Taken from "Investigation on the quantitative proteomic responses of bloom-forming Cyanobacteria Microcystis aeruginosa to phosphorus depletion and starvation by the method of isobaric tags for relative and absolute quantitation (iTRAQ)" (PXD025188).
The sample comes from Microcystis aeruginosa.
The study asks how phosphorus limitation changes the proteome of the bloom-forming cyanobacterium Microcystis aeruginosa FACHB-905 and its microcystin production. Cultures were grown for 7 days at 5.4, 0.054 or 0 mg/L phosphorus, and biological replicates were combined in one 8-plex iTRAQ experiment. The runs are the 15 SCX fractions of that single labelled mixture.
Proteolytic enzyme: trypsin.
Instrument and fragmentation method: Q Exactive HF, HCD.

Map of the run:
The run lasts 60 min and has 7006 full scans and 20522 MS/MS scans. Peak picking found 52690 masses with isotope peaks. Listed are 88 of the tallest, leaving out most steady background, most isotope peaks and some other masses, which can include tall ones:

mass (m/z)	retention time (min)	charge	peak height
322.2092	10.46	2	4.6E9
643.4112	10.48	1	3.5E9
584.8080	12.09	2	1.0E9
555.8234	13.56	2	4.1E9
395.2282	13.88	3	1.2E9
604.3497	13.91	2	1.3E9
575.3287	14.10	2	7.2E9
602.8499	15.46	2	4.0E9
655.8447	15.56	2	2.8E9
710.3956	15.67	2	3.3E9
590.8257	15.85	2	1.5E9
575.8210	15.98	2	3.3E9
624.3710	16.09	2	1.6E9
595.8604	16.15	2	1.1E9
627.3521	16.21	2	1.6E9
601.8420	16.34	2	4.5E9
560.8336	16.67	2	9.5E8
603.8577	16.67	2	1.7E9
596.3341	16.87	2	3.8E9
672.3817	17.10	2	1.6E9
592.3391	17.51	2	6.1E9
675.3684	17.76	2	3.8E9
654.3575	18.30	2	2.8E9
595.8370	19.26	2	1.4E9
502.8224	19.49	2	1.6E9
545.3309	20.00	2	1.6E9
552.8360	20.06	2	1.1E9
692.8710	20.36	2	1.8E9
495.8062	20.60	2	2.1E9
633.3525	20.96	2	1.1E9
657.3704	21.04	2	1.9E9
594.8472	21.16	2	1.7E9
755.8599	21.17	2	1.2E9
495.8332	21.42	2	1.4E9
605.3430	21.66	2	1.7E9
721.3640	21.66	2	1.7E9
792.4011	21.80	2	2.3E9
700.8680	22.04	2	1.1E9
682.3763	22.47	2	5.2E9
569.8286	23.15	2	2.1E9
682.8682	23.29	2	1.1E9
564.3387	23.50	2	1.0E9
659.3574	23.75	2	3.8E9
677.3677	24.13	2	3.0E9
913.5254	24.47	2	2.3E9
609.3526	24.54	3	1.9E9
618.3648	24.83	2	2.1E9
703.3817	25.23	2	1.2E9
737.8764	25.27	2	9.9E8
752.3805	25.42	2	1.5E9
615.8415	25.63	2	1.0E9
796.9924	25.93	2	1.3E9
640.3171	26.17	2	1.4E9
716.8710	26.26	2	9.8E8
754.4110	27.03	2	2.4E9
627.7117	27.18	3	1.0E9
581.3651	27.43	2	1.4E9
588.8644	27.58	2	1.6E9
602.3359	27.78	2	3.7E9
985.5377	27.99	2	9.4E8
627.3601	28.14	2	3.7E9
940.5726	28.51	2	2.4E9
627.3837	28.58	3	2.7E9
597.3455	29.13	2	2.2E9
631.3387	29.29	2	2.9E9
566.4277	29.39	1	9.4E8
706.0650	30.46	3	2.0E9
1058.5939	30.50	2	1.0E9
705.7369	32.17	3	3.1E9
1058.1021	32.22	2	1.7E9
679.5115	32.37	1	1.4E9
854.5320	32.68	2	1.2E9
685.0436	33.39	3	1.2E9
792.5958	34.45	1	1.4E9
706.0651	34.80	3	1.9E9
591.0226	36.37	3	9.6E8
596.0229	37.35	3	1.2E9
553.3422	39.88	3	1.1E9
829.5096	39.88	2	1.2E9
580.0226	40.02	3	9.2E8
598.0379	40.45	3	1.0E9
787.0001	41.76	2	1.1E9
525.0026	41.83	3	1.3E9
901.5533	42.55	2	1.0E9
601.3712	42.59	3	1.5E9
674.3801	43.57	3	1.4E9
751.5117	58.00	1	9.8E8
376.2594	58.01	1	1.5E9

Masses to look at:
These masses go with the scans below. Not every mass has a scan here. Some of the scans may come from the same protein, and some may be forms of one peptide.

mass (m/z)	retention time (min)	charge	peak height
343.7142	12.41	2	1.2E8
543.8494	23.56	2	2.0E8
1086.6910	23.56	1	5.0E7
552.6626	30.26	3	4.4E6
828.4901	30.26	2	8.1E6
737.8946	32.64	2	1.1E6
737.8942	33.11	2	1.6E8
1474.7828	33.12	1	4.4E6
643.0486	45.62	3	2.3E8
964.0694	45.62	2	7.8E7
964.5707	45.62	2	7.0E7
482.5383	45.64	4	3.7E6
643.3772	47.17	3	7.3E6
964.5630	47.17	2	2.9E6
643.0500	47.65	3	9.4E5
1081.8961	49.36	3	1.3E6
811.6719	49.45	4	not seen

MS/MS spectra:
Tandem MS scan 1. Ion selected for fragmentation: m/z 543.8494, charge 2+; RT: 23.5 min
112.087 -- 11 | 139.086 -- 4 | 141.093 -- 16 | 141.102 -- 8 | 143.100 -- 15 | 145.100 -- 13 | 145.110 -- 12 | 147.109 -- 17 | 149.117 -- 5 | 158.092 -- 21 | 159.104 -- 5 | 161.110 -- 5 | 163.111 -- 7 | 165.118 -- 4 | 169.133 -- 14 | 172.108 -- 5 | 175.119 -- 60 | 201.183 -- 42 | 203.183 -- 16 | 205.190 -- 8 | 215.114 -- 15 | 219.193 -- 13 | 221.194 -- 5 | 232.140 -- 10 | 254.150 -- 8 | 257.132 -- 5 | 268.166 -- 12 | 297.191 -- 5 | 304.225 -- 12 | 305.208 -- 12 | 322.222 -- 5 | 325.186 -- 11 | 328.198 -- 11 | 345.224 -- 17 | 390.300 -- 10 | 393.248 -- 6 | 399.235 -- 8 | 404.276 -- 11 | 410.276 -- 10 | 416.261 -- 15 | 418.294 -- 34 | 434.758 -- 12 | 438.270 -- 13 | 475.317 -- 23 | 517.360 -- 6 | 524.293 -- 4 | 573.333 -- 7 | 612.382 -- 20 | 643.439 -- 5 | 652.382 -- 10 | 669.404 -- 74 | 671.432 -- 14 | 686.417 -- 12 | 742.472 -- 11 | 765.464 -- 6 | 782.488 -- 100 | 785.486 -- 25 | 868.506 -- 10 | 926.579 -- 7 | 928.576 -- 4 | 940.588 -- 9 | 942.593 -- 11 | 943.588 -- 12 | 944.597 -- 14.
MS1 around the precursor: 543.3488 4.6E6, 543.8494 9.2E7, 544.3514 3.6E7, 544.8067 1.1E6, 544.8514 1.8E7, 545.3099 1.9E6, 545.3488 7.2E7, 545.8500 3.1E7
Sequence: [+304.2054]-LGPVALGR
Confidence in the match: confident, 99%
From: ATP-dependent zinc metalloprotease FtsH (ftsH, B0JN40)
Ion assignments:
imm R-NH3: 112.087
y1-NH3+: 158.092
y1+: 175.119
y2-NH3+: 215.114
y2+: 232.140
internal-GPV: 254.150
internal-PVA: 268.166
internal-GPVA: 325.186
y3-NH3+: 328.198
y3+: 345.224
a1+: 390.300
y4-NH3+: 399.235
y4+: 416.261
b1+: 418.294
internal-PVALG: 438.270
b2+: 475.317
y6+: 612.382
a4+: 643.439
y7-NH3+: 652.382
y7+: 669.404
b4+: 671.432
b5+: 742.472

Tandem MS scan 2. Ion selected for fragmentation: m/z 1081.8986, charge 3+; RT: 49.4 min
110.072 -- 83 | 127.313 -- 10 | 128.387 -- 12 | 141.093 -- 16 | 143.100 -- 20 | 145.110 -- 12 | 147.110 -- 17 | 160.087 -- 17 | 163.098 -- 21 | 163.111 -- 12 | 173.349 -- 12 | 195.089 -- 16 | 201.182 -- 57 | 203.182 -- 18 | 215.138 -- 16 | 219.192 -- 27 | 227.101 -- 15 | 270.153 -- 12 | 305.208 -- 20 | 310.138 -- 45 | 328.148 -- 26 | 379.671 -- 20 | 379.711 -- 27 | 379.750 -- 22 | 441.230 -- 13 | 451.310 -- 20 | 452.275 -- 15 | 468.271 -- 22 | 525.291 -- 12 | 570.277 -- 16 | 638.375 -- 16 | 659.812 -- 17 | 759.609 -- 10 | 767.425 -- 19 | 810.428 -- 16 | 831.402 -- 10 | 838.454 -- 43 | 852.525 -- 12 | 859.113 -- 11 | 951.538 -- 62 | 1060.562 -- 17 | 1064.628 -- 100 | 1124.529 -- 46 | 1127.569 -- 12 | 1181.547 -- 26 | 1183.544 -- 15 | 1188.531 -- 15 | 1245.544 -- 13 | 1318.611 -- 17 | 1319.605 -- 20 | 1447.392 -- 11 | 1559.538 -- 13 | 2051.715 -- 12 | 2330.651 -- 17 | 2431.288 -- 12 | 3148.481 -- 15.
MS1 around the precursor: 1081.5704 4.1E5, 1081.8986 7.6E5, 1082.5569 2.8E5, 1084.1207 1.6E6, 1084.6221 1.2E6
Sequence: [+304.2054]-YGIEAILPETIELIHGPGC[+57.0215]PVC[+57.0215]VM[+15.9949]PR picked at isotope +2
Confidence in the match: fairly confident, 90%
From: Hydrogenase expression/formation protein (hypD, B0JKE7)
Ion assignments:
imm H: 110.072
cleaved tag: 305.208
internal-PET-H2O: 310.138
internal-PET: 328.148
internal-LPET: 441.230
b1+: 468.271
b2+: 525.291
b3+: 638.375
b4+: 767.425
y7-CH4SO+: 810.428
b5+: 838.454
b6+: 951.538
b7+: 1064.628
y10-CH4SO+: 1124.529
y11-CH4SO+: 1181.547
y10+: 1188.531
y11+: 1245.544
y12-CH4SO+: 1318.611
y12-CH4SO+ isotope: 1319.605

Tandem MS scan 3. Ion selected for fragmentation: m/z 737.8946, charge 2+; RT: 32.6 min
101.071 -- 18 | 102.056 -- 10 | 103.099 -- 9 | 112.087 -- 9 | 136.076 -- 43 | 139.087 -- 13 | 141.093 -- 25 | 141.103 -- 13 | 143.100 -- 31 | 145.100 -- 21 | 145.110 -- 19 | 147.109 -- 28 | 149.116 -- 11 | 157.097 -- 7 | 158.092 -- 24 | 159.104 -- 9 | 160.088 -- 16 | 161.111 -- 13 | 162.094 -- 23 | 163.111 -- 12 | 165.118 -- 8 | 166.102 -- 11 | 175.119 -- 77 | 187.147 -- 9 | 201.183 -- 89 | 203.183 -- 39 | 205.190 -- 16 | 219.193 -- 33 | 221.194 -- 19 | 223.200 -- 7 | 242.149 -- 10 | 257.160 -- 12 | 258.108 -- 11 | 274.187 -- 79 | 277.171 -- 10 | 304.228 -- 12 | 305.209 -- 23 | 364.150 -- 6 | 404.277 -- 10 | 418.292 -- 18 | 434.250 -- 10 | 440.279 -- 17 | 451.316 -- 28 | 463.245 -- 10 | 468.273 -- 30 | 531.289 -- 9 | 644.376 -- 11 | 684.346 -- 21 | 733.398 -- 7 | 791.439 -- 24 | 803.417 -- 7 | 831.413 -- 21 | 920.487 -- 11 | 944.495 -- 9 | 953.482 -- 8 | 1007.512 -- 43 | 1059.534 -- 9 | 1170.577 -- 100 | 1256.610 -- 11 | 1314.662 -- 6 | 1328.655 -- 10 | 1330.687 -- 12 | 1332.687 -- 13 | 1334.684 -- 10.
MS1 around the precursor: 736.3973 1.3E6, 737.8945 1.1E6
Sequence: [+304.2054]-YSEFLQEVR
Confidence in the match: confident, 99%
From: ATP-dependent zinc metalloprotease FtsH (ftsH, B0JN40)
Ion assignments:
imm Q: 101.071
imm E: 102.056
imm R-NH3: 112.087
imm Y: 136.076
y1-NH3+: 158.092
y1+: 175.119
y2-NH3+: 257.160
y2+: 274.187
internal-SEF: 364.150
a1+: 440.279
b1+: 468.273
y4+: 531.289
y5+: 644.376
b3+: 684.346
y6+: 791.439
b4+: 831.413
y7+: 920.487
b5+: 944.495
y8+: 1007.512

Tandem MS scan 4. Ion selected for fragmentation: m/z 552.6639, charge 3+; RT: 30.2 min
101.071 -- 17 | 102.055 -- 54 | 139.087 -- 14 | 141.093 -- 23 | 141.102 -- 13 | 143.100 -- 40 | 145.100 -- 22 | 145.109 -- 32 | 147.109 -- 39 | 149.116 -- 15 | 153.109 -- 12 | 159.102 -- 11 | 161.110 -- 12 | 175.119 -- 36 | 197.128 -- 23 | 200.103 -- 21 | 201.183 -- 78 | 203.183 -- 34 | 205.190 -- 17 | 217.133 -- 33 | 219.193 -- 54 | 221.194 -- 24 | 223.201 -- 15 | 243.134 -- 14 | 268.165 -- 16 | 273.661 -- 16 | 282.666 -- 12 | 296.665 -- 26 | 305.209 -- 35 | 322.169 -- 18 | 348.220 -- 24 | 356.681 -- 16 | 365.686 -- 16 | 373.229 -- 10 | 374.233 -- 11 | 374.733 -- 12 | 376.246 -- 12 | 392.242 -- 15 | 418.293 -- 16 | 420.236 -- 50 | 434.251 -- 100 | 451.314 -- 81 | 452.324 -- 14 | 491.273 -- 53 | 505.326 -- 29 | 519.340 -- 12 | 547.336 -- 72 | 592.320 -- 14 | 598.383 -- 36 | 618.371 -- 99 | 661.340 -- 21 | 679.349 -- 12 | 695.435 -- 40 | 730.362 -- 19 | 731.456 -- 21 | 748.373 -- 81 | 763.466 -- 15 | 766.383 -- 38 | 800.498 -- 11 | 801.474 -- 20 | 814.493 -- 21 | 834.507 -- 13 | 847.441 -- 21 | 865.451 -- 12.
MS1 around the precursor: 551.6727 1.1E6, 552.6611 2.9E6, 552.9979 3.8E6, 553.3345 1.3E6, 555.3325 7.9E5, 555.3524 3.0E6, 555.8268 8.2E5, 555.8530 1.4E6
Sequence: [+304.2054]-EIALTEPFK[+304.2054]
Confidence in the match: confident, 99%
From: PNPLA domain-containing protein (MAE_28040, B0JJI4)
Ion assignments:
imm E: 102.055
cleaved tag: 305.209
y3++: 348.220
b1+: 434.251
y1+: 451.314
a2+: 519.340
b2+: 547.336
y2+: 598.383
b3+: 618.371
y3+: 695.435
b4+: 731.456
b5-H2O+: 814.493

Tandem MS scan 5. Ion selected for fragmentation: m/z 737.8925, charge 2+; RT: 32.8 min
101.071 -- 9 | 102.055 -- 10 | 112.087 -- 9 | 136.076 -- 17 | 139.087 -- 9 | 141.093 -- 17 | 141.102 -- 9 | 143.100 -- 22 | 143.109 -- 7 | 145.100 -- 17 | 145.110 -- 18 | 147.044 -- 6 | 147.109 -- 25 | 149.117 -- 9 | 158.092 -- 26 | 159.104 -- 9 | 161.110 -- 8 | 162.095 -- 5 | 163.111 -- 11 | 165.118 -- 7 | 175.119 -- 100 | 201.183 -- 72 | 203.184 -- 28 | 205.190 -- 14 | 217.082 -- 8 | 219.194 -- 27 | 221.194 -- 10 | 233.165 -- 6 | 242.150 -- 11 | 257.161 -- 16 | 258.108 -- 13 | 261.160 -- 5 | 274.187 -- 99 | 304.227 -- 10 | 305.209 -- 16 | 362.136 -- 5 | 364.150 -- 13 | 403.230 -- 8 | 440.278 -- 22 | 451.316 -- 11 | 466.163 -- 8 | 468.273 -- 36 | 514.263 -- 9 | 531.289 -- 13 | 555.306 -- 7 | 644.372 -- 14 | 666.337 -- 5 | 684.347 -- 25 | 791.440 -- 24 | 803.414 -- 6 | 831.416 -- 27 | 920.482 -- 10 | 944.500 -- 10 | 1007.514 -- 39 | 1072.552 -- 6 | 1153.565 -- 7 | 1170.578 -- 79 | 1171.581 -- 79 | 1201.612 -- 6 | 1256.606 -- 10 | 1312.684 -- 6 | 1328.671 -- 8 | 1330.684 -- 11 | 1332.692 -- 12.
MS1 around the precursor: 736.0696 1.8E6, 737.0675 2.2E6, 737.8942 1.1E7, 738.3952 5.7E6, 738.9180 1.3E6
The same precursor as scan 3 and at about the same time. Shared peaks include scan 3's b5+, y1+, y2+, y4+, y5+, y6+, y7+ and y8+.
Sequence: [+304.2054]-YSEFLQEVR
Confidence in the match: confident, 99%
From: ATP-dependent zinc metalloprotease FtsH (ftsH, B0JN40)
Ion assignments:
imm Q: 101.071
imm E: 102.055
imm R-NH3: 112.087
imm Y: 136.076
y1-NH3+: 158.092
y1+: 175.119
internal-SE: 217.082
internal-FL-CO: 233.165
internal-LQ: 242.150
y2-NH3+: 257.161
internal-QE: 258.108
internal-FL: 261.160
y2+: 274.187
internal-SEF: 364.150
y3+: 403.230
a1+: 440.278
b1+: 468.273
y4-NH3+: 514.263
y4+: 531.289
b2+: 555.306
y5+: 644.372
b3-H2O+: 666.337
b3+: 684.347
y6+: 791.440
b4+: 831.416
y7+: 920.482
b5+: 944.500
y8+: 1007.514
b6+: 1072.552
b7+: 1201.612

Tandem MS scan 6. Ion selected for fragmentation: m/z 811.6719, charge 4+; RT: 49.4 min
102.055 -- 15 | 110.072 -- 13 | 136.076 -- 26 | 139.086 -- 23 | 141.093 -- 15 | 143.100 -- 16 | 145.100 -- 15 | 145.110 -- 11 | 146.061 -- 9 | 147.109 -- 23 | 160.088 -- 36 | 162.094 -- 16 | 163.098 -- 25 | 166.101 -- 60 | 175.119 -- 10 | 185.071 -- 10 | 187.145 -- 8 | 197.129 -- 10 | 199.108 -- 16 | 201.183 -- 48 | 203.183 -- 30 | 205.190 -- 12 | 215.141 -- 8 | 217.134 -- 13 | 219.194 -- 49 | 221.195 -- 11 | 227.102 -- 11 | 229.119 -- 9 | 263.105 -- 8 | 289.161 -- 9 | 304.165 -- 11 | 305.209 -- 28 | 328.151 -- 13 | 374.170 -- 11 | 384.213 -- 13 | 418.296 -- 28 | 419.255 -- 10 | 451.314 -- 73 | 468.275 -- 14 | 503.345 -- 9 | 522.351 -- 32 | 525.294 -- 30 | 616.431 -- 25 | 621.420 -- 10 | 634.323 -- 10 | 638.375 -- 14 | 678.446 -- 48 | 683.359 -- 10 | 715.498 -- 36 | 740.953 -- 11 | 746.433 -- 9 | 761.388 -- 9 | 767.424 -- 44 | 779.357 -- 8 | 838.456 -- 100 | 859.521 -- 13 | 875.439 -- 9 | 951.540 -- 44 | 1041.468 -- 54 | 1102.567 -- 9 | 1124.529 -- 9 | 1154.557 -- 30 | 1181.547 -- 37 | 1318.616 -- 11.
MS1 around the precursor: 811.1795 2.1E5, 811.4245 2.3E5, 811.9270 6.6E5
Sequence: [+304.2054]-YGIEAILPETIELIHGPGC[+57.0215]PVC[+57.0215]VM[+15.9949]PR picked at isotope +2
Confidence in the match: fairly confident, 90%
From: Hydrogenase expression/formation protein (hypD, B0JKE7)
Ion assignments:
imm E: 102.055
imm H: 110.072
imm Y: 136.076
y1+: 175.119
cleaved tag: 305.209
internal-PET: 328.151
b1+: 468.275
b2+: 525.294
b3+: 638.375
internal-PETIEL: 683.359
b4+: 767.424
b5+: 838.456
b6+: 951.540
y10-CH4SO+: 1124.529
y11-CH4SO+: 1181.547

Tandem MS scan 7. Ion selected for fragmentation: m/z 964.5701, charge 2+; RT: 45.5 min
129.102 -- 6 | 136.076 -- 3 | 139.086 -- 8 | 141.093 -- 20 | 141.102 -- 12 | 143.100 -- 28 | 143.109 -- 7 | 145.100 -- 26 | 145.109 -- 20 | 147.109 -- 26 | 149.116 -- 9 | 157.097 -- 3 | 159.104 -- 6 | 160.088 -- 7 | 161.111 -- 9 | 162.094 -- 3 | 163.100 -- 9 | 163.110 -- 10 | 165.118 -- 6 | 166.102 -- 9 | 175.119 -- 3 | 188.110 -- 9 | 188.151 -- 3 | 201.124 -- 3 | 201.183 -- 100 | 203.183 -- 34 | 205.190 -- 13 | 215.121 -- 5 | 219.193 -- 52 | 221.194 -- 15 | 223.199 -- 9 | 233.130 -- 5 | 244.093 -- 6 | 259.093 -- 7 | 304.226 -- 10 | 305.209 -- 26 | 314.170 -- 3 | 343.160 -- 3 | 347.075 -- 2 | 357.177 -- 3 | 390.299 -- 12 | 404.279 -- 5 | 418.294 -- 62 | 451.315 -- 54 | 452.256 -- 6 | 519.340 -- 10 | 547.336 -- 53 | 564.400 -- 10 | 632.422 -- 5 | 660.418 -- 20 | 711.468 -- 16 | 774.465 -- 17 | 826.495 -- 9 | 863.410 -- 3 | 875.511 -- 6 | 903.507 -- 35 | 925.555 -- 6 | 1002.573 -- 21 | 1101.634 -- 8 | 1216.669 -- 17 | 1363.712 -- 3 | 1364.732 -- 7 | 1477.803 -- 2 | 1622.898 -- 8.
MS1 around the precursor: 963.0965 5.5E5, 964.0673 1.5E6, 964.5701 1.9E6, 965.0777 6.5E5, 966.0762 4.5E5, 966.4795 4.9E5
Sequence: [+304.2054]-LELNEVVDFLK[+304.2054] picked at isotope +1
Confidence in the match: confident, 99%
From: ATP-dependent zinc metalloprotease FtsH (ftsH, B0JN40)
Ion assignments:
cleaved tag: 305.209
internal-VVD: 314.170
internal-NEV: 343.160
internal-ELN: 357.177
a1+: 390.299
b1+: 418.294
y1+: 451.315
a2+: 519.340
b2+: 547.336
y2+: 564.400
a3+: 632.422
b3+: 660.418
y3+: 711.468
b4+: 774.465
y4+: 826.495
a5+: 875.511
b5+: 903.507
y5+: 925.555
b6+: 1002.573
b7+: 1101.634
b8+: 1216.669

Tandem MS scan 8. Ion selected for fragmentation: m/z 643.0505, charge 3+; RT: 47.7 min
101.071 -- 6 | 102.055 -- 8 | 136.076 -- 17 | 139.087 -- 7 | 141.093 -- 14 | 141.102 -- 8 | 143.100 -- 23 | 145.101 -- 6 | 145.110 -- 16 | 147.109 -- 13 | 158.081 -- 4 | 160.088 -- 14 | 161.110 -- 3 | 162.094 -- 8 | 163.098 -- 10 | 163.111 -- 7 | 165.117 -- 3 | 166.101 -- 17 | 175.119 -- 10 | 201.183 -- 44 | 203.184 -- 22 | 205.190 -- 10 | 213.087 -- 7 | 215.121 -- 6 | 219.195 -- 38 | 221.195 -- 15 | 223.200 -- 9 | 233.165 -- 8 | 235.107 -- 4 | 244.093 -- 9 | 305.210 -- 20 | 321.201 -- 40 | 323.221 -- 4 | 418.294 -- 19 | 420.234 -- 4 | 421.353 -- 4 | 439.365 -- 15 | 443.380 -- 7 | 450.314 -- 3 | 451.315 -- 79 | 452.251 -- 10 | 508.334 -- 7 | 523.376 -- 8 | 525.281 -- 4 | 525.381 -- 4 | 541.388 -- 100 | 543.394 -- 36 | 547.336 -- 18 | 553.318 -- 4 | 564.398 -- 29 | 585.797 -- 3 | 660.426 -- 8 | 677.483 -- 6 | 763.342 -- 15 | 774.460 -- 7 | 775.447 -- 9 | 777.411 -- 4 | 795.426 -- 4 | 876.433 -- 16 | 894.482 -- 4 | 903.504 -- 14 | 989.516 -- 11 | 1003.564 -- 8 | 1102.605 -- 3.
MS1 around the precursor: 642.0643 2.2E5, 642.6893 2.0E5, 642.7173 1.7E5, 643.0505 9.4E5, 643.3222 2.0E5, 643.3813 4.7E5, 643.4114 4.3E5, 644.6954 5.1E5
Sequence: [+304.2054]-LELNEVVDFLK[+304.2054]
Confidence in the match: confident, 99%
From: ATP-dependent zinc metalloprotease FtsH (ftsH, B0JN40)
Ion assignments:
imm E: 102.055
cleaved tag: 305.210
b1+: 418.294
y1+: 451.315
b2+: 547.336
y2+: 564.398
b3+: 660.426
b4+: 774.460
b5+: 903.504

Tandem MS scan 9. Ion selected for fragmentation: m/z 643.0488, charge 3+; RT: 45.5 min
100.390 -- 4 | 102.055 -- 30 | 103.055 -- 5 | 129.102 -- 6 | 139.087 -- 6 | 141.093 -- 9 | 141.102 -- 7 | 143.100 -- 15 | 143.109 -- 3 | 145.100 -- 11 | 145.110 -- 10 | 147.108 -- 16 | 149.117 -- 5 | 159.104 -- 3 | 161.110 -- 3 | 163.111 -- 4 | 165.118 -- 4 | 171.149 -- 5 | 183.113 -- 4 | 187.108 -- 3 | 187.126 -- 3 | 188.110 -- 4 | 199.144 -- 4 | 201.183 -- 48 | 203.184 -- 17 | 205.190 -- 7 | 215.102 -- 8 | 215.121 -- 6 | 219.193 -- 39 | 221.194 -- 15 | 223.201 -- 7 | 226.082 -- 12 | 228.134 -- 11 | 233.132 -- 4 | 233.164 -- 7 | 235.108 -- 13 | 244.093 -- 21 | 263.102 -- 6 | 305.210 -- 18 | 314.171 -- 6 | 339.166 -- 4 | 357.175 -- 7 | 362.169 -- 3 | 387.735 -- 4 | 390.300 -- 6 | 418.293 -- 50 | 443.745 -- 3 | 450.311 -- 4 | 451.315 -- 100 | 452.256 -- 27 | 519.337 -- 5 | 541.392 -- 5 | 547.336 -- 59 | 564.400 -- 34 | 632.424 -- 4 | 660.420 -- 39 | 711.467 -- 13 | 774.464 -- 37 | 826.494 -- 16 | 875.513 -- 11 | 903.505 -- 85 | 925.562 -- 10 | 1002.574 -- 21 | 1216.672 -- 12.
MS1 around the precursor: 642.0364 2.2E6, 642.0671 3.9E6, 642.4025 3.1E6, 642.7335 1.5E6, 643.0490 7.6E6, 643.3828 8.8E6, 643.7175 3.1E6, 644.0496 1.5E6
The same precursor as scan 8, but 2 min earlier. Recurring here: that scan's b1+, b2+, b3+, b4+, b5+, y1+ and y2+.
Sequence: [+304.2054]-LELNEVVDFLK[+304.2054]
Confidence in the match: confident, 99%
From: ATP-dependent zinc metalloprotease FtsH (ftsH, B0JN40)
Ion assignments:
imm E: 102.055
internal-VV-CO: 171.149
internal-VD-CO: 187.108
internal-VV: 199.144
internal-VD: 215.102
internal-NE-H2O: 226.082
internal-LN: 228.134
internal-DF-CO: 235.108
internal-NE: 244.093
internal-DF: 263.102
cleaved tag: 305.210
internal-VVD: 314.171
internal-ELN-H2O: 339.166
internal-ELN: 357.175
internal-VDF: 362.169
a1+: 390.300
b1+: 418.293
y1+: 451.315
a2+: 519.337
b2+: 547.336
y2+: 564.400
a3+: 632.424
b3+: 660.420
y3+: 711.467
b4+: 774.464
y4+: 826.494
a5+: 875.513
b5+: 903.505
y5+: 925.562
b6+: 1002.574
b8+: 1216.672

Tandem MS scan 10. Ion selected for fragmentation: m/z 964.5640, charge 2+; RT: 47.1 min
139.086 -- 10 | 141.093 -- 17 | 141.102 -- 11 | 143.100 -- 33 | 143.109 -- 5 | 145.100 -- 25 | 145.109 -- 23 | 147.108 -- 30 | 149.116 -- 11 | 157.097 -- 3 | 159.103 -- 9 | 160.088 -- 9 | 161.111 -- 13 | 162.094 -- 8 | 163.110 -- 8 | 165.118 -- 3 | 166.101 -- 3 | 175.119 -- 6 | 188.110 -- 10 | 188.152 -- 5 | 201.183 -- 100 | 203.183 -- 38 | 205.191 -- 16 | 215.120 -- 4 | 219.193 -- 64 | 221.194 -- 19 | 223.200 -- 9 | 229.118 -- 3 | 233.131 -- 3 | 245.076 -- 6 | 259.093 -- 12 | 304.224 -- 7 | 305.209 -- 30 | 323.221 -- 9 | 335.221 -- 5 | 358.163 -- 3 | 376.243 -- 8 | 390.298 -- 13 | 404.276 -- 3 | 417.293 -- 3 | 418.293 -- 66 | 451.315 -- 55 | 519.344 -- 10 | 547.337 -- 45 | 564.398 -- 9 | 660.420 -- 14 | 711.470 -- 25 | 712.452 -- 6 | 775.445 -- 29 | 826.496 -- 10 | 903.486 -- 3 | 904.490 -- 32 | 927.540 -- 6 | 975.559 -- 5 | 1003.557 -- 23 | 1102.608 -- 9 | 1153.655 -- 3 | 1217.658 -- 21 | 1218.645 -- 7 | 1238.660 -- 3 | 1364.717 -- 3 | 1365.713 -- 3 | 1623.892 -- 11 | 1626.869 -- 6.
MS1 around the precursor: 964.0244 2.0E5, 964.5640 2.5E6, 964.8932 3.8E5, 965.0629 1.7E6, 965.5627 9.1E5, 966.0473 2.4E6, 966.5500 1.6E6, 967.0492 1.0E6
Compared with scan 8, the neutral mass is about 0.98 Da heavier. Recurring here: that scan's b1+, b2+, b3+, y1+ and y2+. Shifted by that mass: that scan's b4+ to 775.445, b5+ to 904.490.
Sequence: [+304.2054]-LELN[+0.9840]EVVDFLK[+304.2054]
Confidence in the match: confident, 99%
From: ATP-dependent zinc metalloprotease FtsH (ftsH, B0JN40)
Ion assignments:
cleaved tag: 305.209
a1+: 390.298
b1+: 418.293
y1+: 451.315
a2+: 519.344
b2+: 547.337
y2+: 564.398
b3+: 660.420
y3+: 711.470
b4+: 775.445
y4+: 826.496
b5+: 904.490
a6+: 975.559
b6+: 1003.557
b7+: 1102.608
y7+: 1153.655
b8+: 1217.658
b9+: 1364.717
b9+ isotope: 1365.713

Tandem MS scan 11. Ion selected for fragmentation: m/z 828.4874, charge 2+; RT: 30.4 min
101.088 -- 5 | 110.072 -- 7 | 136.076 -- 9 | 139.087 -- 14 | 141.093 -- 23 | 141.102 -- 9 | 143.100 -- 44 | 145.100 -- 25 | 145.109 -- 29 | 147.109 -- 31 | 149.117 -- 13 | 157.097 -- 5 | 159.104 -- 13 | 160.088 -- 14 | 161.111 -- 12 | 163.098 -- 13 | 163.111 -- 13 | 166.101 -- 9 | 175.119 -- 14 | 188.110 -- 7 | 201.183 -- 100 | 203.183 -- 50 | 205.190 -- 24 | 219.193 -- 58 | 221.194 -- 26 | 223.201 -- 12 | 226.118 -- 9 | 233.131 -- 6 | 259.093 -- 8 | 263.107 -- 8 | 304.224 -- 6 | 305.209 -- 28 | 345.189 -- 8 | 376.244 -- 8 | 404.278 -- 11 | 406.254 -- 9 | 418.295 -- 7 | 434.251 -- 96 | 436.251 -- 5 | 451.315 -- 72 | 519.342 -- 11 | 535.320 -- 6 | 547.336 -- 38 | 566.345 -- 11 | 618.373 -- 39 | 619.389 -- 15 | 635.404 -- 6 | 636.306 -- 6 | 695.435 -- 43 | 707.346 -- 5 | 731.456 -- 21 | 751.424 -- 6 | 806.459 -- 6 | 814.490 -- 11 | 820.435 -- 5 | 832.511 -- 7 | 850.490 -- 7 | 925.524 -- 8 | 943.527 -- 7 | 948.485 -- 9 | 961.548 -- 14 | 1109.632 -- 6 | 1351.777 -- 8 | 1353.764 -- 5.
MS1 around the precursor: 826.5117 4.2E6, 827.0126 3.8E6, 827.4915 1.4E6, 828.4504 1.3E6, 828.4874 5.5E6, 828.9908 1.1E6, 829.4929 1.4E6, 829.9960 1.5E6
Same neutral mass as scan 4, at another charge and at about the same time. The peaks in common include scan 4's b1+, b2+, b3+, b4+, y1+ and y3+.
Sequence: [+304.2054]-EIALTEPFK[+304.2054]
Confidence in the match: fairly confident, 90%
From: PNPLA domain-containing protein (MAE_28040, B0JJI4)
Ion assignments:
cleaved tag: 305.209
a1+: 406.254
b1+: 434.251
y1+: 451.315
a2+: 519.342
b2+: 547.336
b3+: 618.373
y3+: 695.435
b4+: 731.456
y4-H2O+: 806.459
b5-H2O+: 814.490
b5+: 832.511
y5+: 925.524
b6-H2O+: 943.527
b6+: 961.548

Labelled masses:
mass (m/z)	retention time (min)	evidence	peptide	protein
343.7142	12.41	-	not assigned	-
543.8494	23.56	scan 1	[+304.2054]-LGPVALGR	ftsH
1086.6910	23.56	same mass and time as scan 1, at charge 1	[+304.2054]-LGPVALGR	ftsH
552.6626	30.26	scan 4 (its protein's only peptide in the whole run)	[+304.2054]-EIALTEPFK[+304.2054]	PNPLA domain-containing protein (B0JJI4) (rests on one peptide)
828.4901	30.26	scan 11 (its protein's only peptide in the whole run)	[+304.2054]-EIALTEPFK[+304.2054]	PNPLA domain-containing protein (B0JJI4) (rests on one peptide)
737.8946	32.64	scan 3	[+304.2054]-YSEFLQEVR	ftsH
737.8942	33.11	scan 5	[+304.2054]-YSEFLQEVR	ftsH
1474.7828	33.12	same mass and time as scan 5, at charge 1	[+304.2054]-YSEFLQEVR	ftsH
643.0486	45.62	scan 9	[+304.2054]-LELNEVVDFLK[+304.2054]	ftsH
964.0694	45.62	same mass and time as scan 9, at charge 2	[+304.2054]-LELNEVVDFLK[+304.2054]	ftsH
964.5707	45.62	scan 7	[+304.2054]-LELNEVVDFLK[+304.2054] picked at isotope +1	ftsH
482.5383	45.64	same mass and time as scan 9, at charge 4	[+304.2054]-LELNEVVDFLK[+304.2054]	ftsH
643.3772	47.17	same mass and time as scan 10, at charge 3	[+304.2054]-LELN[+0.9840]EVVDFLK[+304.2054]	ftsH
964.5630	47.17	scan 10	[+304.2054]-LELN[+0.9840]EVVDFLK[+304.2054]	ftsH
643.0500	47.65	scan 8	[+304.2054]-LELNEVVDFLK[+304.2054]	ftsH
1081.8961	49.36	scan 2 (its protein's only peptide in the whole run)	[+304.2054]-YGIEAILPETIELIHGPGC[+57.0215]PVC[+57.0215]VM[+15.9949]PR picked at isotope +2	hypD (rests on one peptide)
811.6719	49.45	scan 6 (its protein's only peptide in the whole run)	[+304.2054]-YGIEAILPETIELIHGPGC[+57.0215]PVC[+57.0215]VM[+15.9949]PR picked at isotope +2	hypD (rests on one peptide)

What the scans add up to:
- Scans 1, 3, 5, 7, 8, 9 and 10: 3 peptides of ATP-dependent zinc metalloprotease FtsH (ftsH, B0JN40). These scans cover residues 43-51, 172-182 and 526-533 of its 617 residues.